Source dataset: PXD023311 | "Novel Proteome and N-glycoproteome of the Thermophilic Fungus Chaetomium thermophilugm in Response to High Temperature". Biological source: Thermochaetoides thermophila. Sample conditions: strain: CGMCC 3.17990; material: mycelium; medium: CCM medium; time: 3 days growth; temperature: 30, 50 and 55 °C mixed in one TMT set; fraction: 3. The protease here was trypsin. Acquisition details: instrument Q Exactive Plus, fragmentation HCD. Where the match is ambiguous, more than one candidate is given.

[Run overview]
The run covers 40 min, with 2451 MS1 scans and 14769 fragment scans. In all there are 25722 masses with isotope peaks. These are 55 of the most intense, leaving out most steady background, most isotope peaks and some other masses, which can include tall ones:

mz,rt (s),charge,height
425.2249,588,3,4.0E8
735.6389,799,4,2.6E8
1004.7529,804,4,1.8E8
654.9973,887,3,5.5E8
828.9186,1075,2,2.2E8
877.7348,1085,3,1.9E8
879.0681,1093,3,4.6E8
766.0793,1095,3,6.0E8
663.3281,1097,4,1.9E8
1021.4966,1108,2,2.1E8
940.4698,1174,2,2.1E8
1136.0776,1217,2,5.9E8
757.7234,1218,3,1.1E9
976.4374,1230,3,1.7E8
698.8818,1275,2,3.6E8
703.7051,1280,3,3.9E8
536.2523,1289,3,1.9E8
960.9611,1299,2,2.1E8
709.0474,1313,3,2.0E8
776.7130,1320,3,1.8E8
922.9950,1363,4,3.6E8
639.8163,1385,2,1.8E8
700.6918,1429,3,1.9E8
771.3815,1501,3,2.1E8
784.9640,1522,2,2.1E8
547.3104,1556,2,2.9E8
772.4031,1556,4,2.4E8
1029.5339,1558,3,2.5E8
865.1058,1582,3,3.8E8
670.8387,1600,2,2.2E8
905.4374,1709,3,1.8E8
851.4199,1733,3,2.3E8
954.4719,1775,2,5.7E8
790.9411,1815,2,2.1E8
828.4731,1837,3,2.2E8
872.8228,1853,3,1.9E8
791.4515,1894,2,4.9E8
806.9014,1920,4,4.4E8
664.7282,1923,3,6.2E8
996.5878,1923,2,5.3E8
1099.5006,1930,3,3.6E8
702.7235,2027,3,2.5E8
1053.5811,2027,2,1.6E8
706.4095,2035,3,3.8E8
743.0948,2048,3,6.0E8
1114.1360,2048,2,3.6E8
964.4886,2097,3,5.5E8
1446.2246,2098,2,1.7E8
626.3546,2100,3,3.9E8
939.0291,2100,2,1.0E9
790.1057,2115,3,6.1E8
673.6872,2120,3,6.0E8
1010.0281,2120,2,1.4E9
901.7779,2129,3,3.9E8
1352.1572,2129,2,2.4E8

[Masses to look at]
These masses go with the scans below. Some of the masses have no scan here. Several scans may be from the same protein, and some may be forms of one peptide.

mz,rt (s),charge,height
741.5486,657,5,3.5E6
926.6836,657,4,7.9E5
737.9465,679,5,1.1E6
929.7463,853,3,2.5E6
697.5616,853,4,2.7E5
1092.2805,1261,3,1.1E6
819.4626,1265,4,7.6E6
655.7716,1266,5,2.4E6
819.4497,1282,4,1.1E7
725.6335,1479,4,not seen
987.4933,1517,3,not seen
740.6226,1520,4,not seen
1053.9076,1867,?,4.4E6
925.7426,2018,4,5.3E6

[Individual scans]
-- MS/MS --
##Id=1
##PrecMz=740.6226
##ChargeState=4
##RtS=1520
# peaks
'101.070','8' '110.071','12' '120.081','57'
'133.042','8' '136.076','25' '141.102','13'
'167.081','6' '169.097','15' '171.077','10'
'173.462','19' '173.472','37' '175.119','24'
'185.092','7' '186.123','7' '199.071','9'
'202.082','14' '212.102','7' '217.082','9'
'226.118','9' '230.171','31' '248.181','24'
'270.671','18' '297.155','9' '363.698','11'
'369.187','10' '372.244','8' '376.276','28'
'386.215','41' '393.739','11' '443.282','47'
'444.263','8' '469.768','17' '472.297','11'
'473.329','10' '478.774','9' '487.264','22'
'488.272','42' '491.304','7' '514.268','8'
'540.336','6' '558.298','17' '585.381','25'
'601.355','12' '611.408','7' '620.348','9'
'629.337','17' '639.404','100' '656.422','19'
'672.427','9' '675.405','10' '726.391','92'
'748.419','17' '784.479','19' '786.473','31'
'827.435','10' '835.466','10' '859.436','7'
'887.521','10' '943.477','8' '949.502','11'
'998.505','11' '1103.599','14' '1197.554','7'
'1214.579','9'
Match: [+229.1629]-AAAPVFTSEVNSNVESEGNTPAATPGGR
P(correct): 99%
From: SANT domain-containing protein (CTHT_0015680, G0S219, Chaetomium thermophilum)
Marked peaks:
immonium F 120.08
internal-AP-CO 141.10
internal-AP 169.10
y1 175.12
internal-SE-H2O 199.07
internal-NS 202.08
internal-PGG 212.10
internal-SE 217.08
whole tag 230.17
y8²⁺ 363.70
y4-NH3 369.19
b2 372.24
y4 386.22
b3 443.28
y5 487.26
b4 540.34
y6 558.30
a5 611.41
y7 629.34
b5 639.40
y8 726.39
b6 786.47
y9 827.44
b7 887.52
y11 998.51
b9 1103.60
y13-NH3 1197.55
y13 1214.58

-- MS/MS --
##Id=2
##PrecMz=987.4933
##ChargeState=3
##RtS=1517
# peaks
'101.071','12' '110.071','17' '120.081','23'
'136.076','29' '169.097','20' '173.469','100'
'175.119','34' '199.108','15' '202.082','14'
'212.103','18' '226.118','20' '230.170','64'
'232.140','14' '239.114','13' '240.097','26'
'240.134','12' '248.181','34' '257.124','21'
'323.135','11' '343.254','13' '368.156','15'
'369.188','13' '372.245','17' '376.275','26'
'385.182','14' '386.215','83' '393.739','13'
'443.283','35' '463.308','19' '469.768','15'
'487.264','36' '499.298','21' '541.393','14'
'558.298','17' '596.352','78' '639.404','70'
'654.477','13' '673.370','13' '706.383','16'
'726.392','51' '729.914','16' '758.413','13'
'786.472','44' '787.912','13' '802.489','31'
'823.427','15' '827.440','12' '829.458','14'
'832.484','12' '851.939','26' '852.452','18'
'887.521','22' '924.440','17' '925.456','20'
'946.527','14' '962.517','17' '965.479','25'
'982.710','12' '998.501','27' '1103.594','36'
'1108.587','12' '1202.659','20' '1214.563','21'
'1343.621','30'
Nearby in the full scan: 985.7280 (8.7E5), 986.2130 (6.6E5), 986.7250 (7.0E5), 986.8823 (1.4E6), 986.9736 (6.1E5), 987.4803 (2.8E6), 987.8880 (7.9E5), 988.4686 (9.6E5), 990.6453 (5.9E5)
Match: [+229.1629]-AAAPVFTSEVNSNVESEGNTPAATPGGR via the M+1 peak
P(correct): 90%
Close rivals: [+229.1629]-AAAPVFTSEVNSN[+0.9840]VESEGNTPAATPGGR [5%]
The 1 Da shift has two readings: isotope or deamidation.
From: SANT domain-containing protein (CTHT_0015680, G0S219, Chaetomium thermophilum)
Marked peaks for the first candidate:
immonium F 120.08
y1 175.12
internal-PGG 212.10
whole tag 230.17
y2 232.14
internal-AAP 240.13
y4-NH3 369.19
b2 372.25
y4 386.22
b3 443.28
y5 487.26
y6 558.30
b5 639.40
y8 726.39
b6 786.47
y9 827.44
b7 887.52
y11 998.50
b9 1103.59
b10 1202.66
y14 1343.62

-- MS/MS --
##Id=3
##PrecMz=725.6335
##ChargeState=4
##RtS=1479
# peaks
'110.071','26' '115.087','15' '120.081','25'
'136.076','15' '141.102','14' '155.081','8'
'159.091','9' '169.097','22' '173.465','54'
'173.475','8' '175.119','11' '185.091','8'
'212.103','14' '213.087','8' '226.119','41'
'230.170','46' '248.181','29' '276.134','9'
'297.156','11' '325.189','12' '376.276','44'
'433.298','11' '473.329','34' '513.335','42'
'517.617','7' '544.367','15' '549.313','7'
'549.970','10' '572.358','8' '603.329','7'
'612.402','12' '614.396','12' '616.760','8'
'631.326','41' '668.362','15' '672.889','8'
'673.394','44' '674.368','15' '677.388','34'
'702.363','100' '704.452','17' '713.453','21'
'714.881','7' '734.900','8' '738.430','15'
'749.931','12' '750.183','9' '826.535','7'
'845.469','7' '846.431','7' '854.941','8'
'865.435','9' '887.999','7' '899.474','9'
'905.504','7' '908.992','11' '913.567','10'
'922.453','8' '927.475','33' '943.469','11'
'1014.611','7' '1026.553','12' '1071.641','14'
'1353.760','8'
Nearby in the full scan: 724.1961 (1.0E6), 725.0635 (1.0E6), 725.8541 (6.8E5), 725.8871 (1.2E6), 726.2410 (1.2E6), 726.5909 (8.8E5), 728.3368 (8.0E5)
Match: [+229.1629]-ESGQAPQVFQEDPNAGTSLTVHK[+229.1629] via the M+1 peak
P(correct): 98%
From: Mitochondrial import inner membrane translocase subunit TIM44 (CTHT_0056450, G0SC98, Chaetomium thermophilum)
Marked peaks:
immonium H 110.07
immonium F 120.08
internal-AP-CO 141.10
internal-AP 169.10
internal-DP-CO 185.09
internal-PN 212.10
internal-DP 213.09
internal-PQ 226.12
whole tag 230.17
internal-FQ 276.13
internal-QAP 297.16
internal-PQV 325.19
y1 376.28
y2 513.34
a4 603.33
y3 612.40
b4 631.33
a5 674.37
y11²⁺ 677.39
b5 702.36
y4 713.45
y12²⁺ 734.90
y5 826.54
y14-NH3²⁺ 854.94
a7 899.47
y6 913.57
b7 927.48
y7 1014.61
y8 1071.64
y11 1353.76

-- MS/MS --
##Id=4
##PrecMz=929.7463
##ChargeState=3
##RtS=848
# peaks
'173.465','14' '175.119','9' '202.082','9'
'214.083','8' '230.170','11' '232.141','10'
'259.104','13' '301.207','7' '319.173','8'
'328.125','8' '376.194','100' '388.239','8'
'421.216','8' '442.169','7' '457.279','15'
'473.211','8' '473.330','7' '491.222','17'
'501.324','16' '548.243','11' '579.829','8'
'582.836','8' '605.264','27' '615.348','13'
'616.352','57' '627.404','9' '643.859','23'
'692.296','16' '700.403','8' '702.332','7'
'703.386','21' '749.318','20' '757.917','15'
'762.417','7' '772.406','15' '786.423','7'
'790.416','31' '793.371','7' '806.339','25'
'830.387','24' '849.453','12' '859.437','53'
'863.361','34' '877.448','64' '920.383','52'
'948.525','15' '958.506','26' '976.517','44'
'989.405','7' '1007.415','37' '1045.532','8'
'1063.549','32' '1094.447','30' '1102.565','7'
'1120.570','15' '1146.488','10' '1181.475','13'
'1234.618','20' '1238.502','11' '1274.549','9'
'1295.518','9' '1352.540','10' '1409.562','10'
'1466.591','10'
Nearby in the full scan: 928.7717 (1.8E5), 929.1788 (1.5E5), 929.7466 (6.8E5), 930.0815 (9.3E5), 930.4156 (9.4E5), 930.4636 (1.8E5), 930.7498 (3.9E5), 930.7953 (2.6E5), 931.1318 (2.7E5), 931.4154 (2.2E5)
Match: [+229.1629]-ASIDSSSVSGNSGGGGGSSSGGGGSGGN[+0.9840]GSGR
P(correct): 99%
From: DUF2415 domain-containing protein (CTHT_0033750, G0S5V4, Chaetomium thermophilum)
Marked peaks:
y1 175.12
internal-NS 202.08
whole tag 230.17
y2 232.14
internal-SGN 259.10
b1 301.21
y3 319.17
y4 376.19
b2 388.24
y5-H2O 473.21
a3 473.33
y5 491.22
b3 501.32
y6 548.24
y7 605.26
b4 616.35
y8 692.30
b5 703.39
y9 749.32
a6 762.42
b6-H2O 772.41
b6 790.42
y10 806.34
a7 849.45
b7-H2O 859.44
y11 863.36
b7 877.45
y12 920.38
a8 948.53
b8-H2O 958.51
b8 976.52
y13-H2O 989.41
y13 1007.42
b9-H2O 1045.53
b9 1063.55
y14 1094.45
b10-H2O 1102.57
b10 1120.57
y15 1181.48
b11 1234.62
y16 1238.50
y17 1295.52
y18 1352.54
y19 1409.56
y20 1466.59

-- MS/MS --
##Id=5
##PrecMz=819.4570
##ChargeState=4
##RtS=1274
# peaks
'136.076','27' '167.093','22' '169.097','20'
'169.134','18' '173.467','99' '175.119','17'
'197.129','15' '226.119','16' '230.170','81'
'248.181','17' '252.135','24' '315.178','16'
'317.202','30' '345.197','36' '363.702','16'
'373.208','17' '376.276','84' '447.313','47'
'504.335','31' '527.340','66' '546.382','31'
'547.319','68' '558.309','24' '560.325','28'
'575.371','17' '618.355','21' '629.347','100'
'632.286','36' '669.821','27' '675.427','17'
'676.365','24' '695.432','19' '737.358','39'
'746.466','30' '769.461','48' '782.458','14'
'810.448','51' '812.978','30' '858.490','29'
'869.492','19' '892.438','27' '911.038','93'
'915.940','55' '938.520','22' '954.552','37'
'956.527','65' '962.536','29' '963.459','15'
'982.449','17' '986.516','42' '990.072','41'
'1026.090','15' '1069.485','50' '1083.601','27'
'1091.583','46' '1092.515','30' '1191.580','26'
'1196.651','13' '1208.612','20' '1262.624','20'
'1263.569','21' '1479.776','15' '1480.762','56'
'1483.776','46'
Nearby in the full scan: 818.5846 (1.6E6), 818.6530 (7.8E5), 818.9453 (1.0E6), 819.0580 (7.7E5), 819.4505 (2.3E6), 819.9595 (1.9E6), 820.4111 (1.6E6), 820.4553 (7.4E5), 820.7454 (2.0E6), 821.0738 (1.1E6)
Match: [+229.1629]-SPIPASSSPATAASPVSPK[+229.1629]PQPQQEK[+229.1629]
P(correct): 90%
From: Meiotically up-regulated protein Msb1/Mug8 domain-containing protein (CTHT_0057410, G0SCJ0, Chaetomium thermophilum)
Marked peaks:
whole tag 230.17
b1 317.20
y1 376.28
b3 527.34
b5 695.43
y9²⁺ 769.46
b6 782.46
y10²⁺ 812.98
y5 858.49
b7 869.49
y12²⁺ 911.04
b8-H2O 938.52
y13²⁺ 954.55
b8 956.53
y14²⁺ 990.07
y7 1083.60

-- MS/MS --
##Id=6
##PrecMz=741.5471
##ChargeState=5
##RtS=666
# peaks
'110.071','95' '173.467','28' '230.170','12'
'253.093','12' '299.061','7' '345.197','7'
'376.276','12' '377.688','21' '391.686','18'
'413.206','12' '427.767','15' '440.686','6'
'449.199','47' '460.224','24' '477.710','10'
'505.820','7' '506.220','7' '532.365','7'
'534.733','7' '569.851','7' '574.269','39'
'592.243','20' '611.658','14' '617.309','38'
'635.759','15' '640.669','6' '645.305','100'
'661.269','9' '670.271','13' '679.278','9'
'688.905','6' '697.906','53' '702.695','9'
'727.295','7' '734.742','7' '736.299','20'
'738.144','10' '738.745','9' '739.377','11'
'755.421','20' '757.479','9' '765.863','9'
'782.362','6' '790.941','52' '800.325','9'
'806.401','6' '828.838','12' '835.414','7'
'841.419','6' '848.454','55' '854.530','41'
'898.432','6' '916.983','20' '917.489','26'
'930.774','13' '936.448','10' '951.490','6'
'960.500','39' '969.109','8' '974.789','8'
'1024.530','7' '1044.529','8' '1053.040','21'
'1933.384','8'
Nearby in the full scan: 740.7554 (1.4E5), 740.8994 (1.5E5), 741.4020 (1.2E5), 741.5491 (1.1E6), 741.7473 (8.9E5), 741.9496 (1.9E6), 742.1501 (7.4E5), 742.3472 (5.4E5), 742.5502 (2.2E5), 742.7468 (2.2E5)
Match: [+229.1629]-DDNAHDGGGDSSNQGQSHDADQQQRPPQGVK[+229.1629]
P(correct): 99%
From: RRM domain-containing protein (CTHT_0013150, G0S1C9, Chaetomium thermophilum)
Marked peaks:
immonium H 110.07
whole tag 230.17
internal-HD 253.09
b1 345.20
y1 376.28
b5²⁺ 391.69
y6²⁺ 427.77
b6-NH3²⁺ 440.69
b6²⁺ 449.20
b2 460.22
b7²⁺ 477.71
y7²⁺ 505.82
b8²⁺ 506.22
y3 532.37
b9²⁺ 534.73
y8²⁺ 569.85
b3 574.27
b10²⁺ 592.24
y14³⁺ 611.66
a4 617.31
b11²⁺ 635.76
y15³⁺ 640.67
b4 645.31
b18³⁺ 670.27
b12²⁺ 679.28
y10²⁺ 697.91
b13-H2O²⁺ 727.30
b13²⁺ 736.30
prec-NH3⁵⁺ 738.14
y11²⁺ 755.42
y5 757.48
b5 782.36
y12²⁺ 790.94
b14²⁺ 800.33
b15²⁺ 828.84
y13²⁺ 848.45
y6 854.53
y23³⁺ 898.43
y14²⁺ 916.98
y14²⁺ isotope 917.49
y25³⁺ 936.45
y15-H2O²⁺ 951.49
y15²⁺ 960.50
y26³⁺ 974.79
y16²⁺ 1024.53
y17-NH3²⁺ 1044.53
y17²⁺ 1053.04

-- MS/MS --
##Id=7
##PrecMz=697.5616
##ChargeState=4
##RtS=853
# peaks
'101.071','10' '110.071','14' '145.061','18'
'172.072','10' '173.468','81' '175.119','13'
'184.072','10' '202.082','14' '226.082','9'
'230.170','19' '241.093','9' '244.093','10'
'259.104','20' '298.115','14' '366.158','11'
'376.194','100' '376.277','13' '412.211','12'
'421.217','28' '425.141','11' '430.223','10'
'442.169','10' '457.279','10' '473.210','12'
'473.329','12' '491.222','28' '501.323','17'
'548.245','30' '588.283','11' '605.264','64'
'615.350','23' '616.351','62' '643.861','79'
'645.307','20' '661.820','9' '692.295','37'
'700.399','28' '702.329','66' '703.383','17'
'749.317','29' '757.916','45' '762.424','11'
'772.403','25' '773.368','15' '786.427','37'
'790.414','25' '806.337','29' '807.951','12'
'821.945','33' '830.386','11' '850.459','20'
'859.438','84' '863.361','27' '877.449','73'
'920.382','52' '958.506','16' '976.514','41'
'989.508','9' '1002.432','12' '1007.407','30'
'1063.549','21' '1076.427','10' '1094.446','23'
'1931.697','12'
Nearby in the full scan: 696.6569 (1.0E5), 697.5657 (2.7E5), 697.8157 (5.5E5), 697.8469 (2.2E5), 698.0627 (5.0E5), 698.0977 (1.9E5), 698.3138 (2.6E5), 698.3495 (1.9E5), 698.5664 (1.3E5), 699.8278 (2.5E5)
Same neutral mass as scan 4, in a different charge state and at about the same time. Recurring here: scan 4's y7, y8, y9, y10, y11, y12, y13 and y14.
Match: [+229.1629]-ASIDSSSVSGNSGGGGGSSSGGGGSGGN[+0.9840]GSGR
P(correct): 98%
From: DUF2415 domain-containing protein (CTHT_0033750, G0S5V4, Chaetomium thermophilum)
Marked peaks:
internal-SG 145.06
internal-GN 172.07
y1 175.12
internal-NS-H2O 184.07
internal-NS 202.08
whole tag 230.17
internal-SGN-H2O 241.09
internal-SGN 259.10
y9-H2O²⁺ 366.16
y4 376.19
y5-H2O 473.21
a3 473.33
y5 491.22
b3 501.32
y6 548.25
y7 605.26
b4 616.35
y8 692.30
b5 703.38
y9 749.32
a6 762.42
b6-H2O 772.40
b6 790.41
y10 806.34
b7-H2O 859.44
y11 863.36
b7 877.45
y12 920.38
b8-H2O 958.51
b8 976.51
y13 1007.41
b9 1063.55
y14-H2O 1076.43
y14 1094.45

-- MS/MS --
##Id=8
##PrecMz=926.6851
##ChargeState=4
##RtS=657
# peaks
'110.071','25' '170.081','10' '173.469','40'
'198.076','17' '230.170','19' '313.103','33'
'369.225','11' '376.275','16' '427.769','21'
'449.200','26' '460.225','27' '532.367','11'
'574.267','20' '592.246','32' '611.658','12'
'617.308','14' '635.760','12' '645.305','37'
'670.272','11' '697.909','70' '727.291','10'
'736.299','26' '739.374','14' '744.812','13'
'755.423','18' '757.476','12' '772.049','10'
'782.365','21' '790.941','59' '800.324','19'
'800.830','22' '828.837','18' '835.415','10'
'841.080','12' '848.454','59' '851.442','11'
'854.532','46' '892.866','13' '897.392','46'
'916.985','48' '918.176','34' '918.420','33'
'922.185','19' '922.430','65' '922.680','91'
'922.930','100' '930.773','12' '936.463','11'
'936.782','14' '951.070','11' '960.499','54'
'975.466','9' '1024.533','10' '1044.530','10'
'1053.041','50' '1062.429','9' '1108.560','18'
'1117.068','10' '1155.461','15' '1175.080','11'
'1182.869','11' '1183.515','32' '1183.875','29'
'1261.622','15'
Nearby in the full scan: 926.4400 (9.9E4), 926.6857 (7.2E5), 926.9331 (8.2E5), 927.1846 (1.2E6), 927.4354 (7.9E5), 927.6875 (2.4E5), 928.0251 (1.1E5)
The same neutral mass as scan 6, at another charge and at about the same time. Shared peaks include that scan's y11²⁺, y12²⁺, y13²⁺, y14²⁺, y14³⁺, y15²⁺, y16²⁺ and y17²⁺.
Match: [+229.1629]-DDNAHDGGGDSSNQGQSHDADQQQRPPQGVK[+229.1629]
P(correct): 99%
From: RRM domain-containing protein (CTHT_0013150, G0S1C9, Chaetomium thermophilum)
Marked peaks:
immonium H 110.07
whole tag 230.17
y1 376.28
y6²⁺ 427.77
b6²⁺ 449.20
b2 460.23
y3 532.37
b3 574.27
b10²⁺ 592.25
y14³⁺ 611.66
a4 617.31
b11²⁺ 635.76
b4 645.31
b18³⁺ 670.27
y10²⁺ 697.91
b13-H2O²⁺ 727.29
b13²⁺ 736.30
y11²⁺ 755.42
y5 757.48
b5 782.37
y12²⁺ 790.94
b14²⁺ 800.32
b14²⁺ isotope 800.83
b15²⁺ 828.84
y21³⁺ 841.08
y13²⁺ 848.45
y6 854.53
b16²⁺ 892.87
b6 897.39
y14²⁺ 916.99
prec-H2O⁴⁺ 922.19
prec-NH3⁴⁺ 922.43
prec-NH3⁴⁺ isotope 922.68
prec-NH3⁴⁺ 2nd isotope 922.93
y15²⁺ 960.50
y16²⁺ 1024.53
y17-NH3²⁺ 1044.53
y17²⁺ 1053.04
b19²⁺ 1062.43
y18-NH3²⁺ 1108.56
y18²⁺ 1117.07
b21²⁺ 1155.46

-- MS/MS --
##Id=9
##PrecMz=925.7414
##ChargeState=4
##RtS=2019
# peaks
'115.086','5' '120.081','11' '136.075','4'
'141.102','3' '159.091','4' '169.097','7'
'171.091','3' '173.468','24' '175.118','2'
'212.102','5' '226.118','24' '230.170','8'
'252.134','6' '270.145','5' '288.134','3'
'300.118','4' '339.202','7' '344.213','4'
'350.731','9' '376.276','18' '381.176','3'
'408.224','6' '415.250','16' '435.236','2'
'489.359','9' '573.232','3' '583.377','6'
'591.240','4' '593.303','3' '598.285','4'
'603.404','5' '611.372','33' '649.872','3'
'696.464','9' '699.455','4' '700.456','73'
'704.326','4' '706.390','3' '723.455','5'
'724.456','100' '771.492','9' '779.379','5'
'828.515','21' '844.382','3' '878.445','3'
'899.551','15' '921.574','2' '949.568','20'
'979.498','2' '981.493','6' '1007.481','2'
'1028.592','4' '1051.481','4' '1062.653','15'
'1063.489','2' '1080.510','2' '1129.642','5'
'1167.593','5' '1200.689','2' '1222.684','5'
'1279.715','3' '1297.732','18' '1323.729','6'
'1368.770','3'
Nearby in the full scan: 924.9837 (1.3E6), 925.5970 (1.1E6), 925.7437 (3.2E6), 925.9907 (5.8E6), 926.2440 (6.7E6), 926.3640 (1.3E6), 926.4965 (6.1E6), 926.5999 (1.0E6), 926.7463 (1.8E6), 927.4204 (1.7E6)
Match: [+229.1629]-NAPVLPQIC[+57.0215]TPSDGSFIGTFAPATEAGAPNIK[+229.1629]
P(correct): 99%
From: Glucoamylase (CTHT_0020730, G0S3E5, Chaetomium thermophilum)
Marked peaks:
immonium F 120.08
internal-AP-CO 141.10
internal-AP 169.10
internal-PN 212.10
internal-PQ 226.12
whole tag 230.17
internal-PAT-H2O 252.13
internal-PAT 270.15
internal-PSD 300.12
internal-LPQ 339.20
b1 344.21
y4²⁺ 350.73
y1 376.28
b2 415.25
y2 489.36
a4 583.38
internal-PSDGSF 591.24
y3 603.40
b4 611.37
a5 696.46
y4 700.46
b5 724.46
y5 771.49
y6 828.52
y7 899.55
a7 921.57
b7 949.57
y8 1028.59
b8 1062.65
y9 1129.64
y10 1200.69
b9 1222.68
y11-H2O 1279.72
y11 1297.73
b10 1323.73
y12 1368.77

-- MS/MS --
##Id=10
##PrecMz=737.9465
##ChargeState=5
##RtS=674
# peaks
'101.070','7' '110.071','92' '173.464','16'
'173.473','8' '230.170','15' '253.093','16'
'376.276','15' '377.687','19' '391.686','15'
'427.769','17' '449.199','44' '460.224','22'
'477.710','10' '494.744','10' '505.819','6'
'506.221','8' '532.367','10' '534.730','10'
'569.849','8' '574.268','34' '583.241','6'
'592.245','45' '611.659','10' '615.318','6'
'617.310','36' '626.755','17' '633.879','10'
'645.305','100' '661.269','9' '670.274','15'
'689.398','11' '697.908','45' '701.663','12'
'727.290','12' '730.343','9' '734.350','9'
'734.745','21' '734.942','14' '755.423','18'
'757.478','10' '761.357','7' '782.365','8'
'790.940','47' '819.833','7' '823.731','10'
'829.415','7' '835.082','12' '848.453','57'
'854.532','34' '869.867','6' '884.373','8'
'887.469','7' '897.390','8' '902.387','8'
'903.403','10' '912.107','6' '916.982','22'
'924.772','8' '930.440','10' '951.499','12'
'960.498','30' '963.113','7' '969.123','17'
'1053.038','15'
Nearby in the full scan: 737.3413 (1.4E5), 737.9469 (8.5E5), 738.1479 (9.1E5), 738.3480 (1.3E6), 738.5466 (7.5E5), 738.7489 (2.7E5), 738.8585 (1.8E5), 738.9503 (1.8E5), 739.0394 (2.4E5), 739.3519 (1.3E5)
Against scan 6, the neutral mass is about 18.00 Da lighter. Shared peaks include scan 6's y10²⁺, y11²⁺, y12²⁺, y13²⁺, y14²⁺, y14³⁺, y15²⁺ and y17²⁺. Shifted by that mass, divided by the ion's charge: that scan's b11²⁺ to 626.76, b12²⁺ to 670.27, b13²⁺ to 727.29, b15²⁺ to 819.83, y25³⁺ to 930.44.
Match: [+229.1629]-DDNAHDGGGDS[-18.0106]SNQGQSHDADQQQRPPQGVK[+229.1629]
P(correct): 80%
Close rivals: [+229.1629]-DDNAHDGGGDSS[-18.0106]NQGQSHDADQQQRPPQGVK[+229.1629] [10%]
The peaks do not settle the modification site.
From: RRM domain-containing protein (CTHT_0013150, G0S1C9, Chaetomium thermophilum)
Marked peaks for the first candidate:
immonium Q 101.07
immonium H 110.07
whole tag 230.17
internal-HD 253.09
y1 376.28
b5²⁺ 391.69
y6²⁺ 427.77
b6²⁺ 449.20
b2 460.22
b7²⁺ 477.71
y7²⁺ 505.82
b8²⁺ 506.22
y3 532.37
b9²⁺ 534.73
y8²⁺ 569.85
b3 574.27
b10-H2O²⁺ 583.24
b10²⁺ 592.25
y14³⁺ 611.66
a4 617.31
b11²⁺ 626.76
y9²⁺ 633.88
b4 645.31
b12-H2O²⁺ 661.27
b12²⁺ 670.27
y10-NH3²⁺ 689.40
y10²⁺ 697.91
b13²⁺ 727.29
prec-H2O⁵⁺ 734.35
y11²⁺ 755.42
y5 757.48
b5 782.37
y12²⁺ 790.94
b15²⁺ 819.83
y21³⁺ 835.08
y13²⁺ 848.45
y6 854.53
b6 897.39
y14²⁺ 916.98
y25³⁺ 930.44
y15-H2O²⁺ 951.50
y15²⁺ 960.50
y17²⁺ 1053.04

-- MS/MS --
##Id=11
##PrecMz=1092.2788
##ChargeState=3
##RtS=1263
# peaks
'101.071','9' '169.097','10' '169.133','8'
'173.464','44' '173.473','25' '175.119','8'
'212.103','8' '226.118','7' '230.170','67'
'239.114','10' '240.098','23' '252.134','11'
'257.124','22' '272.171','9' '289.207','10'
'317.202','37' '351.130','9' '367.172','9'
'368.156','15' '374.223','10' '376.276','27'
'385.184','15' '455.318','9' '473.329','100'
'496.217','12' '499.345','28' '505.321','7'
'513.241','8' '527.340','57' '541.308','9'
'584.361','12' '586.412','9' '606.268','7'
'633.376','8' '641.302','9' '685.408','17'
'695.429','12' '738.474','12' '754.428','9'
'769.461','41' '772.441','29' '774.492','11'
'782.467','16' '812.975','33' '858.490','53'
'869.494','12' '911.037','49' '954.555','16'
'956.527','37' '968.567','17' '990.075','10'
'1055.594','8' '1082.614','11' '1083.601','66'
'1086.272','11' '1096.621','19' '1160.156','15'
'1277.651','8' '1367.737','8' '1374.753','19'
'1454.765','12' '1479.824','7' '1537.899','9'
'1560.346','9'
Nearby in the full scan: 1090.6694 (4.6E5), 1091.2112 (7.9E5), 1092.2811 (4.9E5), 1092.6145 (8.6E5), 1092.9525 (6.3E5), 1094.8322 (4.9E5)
Same neutral mass as scan 5, in a different charge state and at about the same time. Recurring here: scan 5's y1, y5, y7, y9²⁺, y10²⁺, y12²⁺, y13²⁺ and y14²⁺.
Match: [+229.1629]-SPIPASSSPATAASPVSPK[+229.1629]PQPQQEK[+229.1629]
P(correct): 99%
From: Meiotically up-regulated protein Msb1/Mug8 domain-containing protein (CTHT_0057410, G0SCJ0, Chaetomium thermophilum)
Marked peaks:
immonium Q 101.07
internal-PA 169.10
internal-PQ 226.12
whole tag 230.17
internal-QQ 257.12
a1 289.21
b1 317.20
y1 376.28
internal-PK[+229.1629] 455.32
a3 499.35
y2 505.32
b3 527.34
y3 633.38
b5 695.43
internal-PVSPK[+229.1629] 738.47
y9²⁺ 769.46
b6 782.47
y10²⁺ 812.98
y5 858.49
b7 869.49
y12²⁺ 911.04
y13²⁺ 954.56
b8 956.53
y14²⁺ 990.08
y7 1083.60
prec-H2O³⁺ 1086.27
b19²⁺ 1096.62
y18²⁺ 1160.16
b13 1367.74
y23²⁺ 1374.75
b14 1454.77
y25²⁺ 1479.82
y9 1537.90

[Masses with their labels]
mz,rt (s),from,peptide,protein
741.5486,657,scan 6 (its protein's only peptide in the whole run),[+229.1629]-DDNAHDGGGDSSNQGQSHDADQQQRPPQGVK[+229.1629],RRM domain-containing protein (G0S1C9) (rests on one peptide)
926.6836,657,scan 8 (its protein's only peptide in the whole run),[+229.1629]-DDNAHDGGGDSSNQGQSHDADQQQRPPQGVK[+229.1629],RRM domain-containing protein (G0S1C9) (rests on one peptide)
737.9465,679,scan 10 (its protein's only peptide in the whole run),[+229.1629]-DDNAHDGGGDS[-18.0106]SNQGQSHDADQQQRPPQGVK[+229.1629] (site uncertain),RRM domain-containing protein (G0S1C9) (rests on one peptide)
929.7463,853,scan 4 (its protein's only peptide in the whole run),[+229.1629]-ASIDSSSVSGNSGGGGGSSSGGGGSGGN[+0.9840]GSGR,DUF2415 domain-containing protein (G0S5V4) (rests on one peptide)
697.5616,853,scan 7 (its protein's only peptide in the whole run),[+229.1629]-ASIDSSSVSGNSGGGGGSSSGGGGSGGN[+0.9840]GSGR,DUF2415 domain-containing protein (G0S5V4) (rests on one peptide)
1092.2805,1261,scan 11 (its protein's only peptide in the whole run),[+229.1629]-SPIPASSSPATAASPVSPK[+229.1629]PQPQQEK[+229.1629],Meiotically up-regulated protein Msb1/Mug8 domain-containing protein (G0SCJ0) (rests on one peptide)
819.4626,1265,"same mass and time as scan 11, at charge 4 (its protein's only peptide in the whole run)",[+229.1629]-SPIPASSSPATAASPVSPK[+229.1629]PQPQQEK[+229.1629],Meiotically up-regulated protein Msb1/Mug8 domain-containing protein (G0SCJ0) (rests on one peptide)
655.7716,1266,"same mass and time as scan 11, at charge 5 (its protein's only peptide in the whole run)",[+229.1629]-SPIPASSSPATAASPVSPK[+229.1629]PQPQQEK[+229.1629],Meiotically up-regulated protein Msb1/Mug8 domain-containing protein (G0SCJ0) (rests on one peptide)
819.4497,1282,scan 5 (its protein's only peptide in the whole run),[+229.1629]-SPIPASSSPATAASPVSPK[+229.1629]PQPQQEK[+229.1629],Meiotically up-regulated protein Msb1/Mug8 domain-containing protein (G0SCJ0) (rests on one peptide)
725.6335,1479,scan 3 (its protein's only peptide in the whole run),[+229.1629]-ESGQAPQVFQEDPNAGTSLTVHK[+229.1629] via the M+1 peak,Mitochondrial import inner membrane translocase subunit TIM44 (G0SC98) (rests on one peptide)
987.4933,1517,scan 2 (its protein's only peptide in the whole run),[+229.1629]-AAAPVFTSEVNSNVESEGNTPAATPGGR via the M+1 peak,SANT domain-containing protein (G0S219) (rests on one peptide)
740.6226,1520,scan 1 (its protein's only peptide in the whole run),[+229.1629]-AAAPVFTSEVNSNVESEGNTPAATPGGR,SANT domain-containing protein (G0S219) (rests on one peptide)
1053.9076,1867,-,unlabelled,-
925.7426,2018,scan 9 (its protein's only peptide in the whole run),[+229.1629]-NAPVLPQIC[+57.0215]TPSDGSFIGTFAPATEAGAPNIK[+229.1629],Glucoamylase (G0S3E5) (rests on one peptide)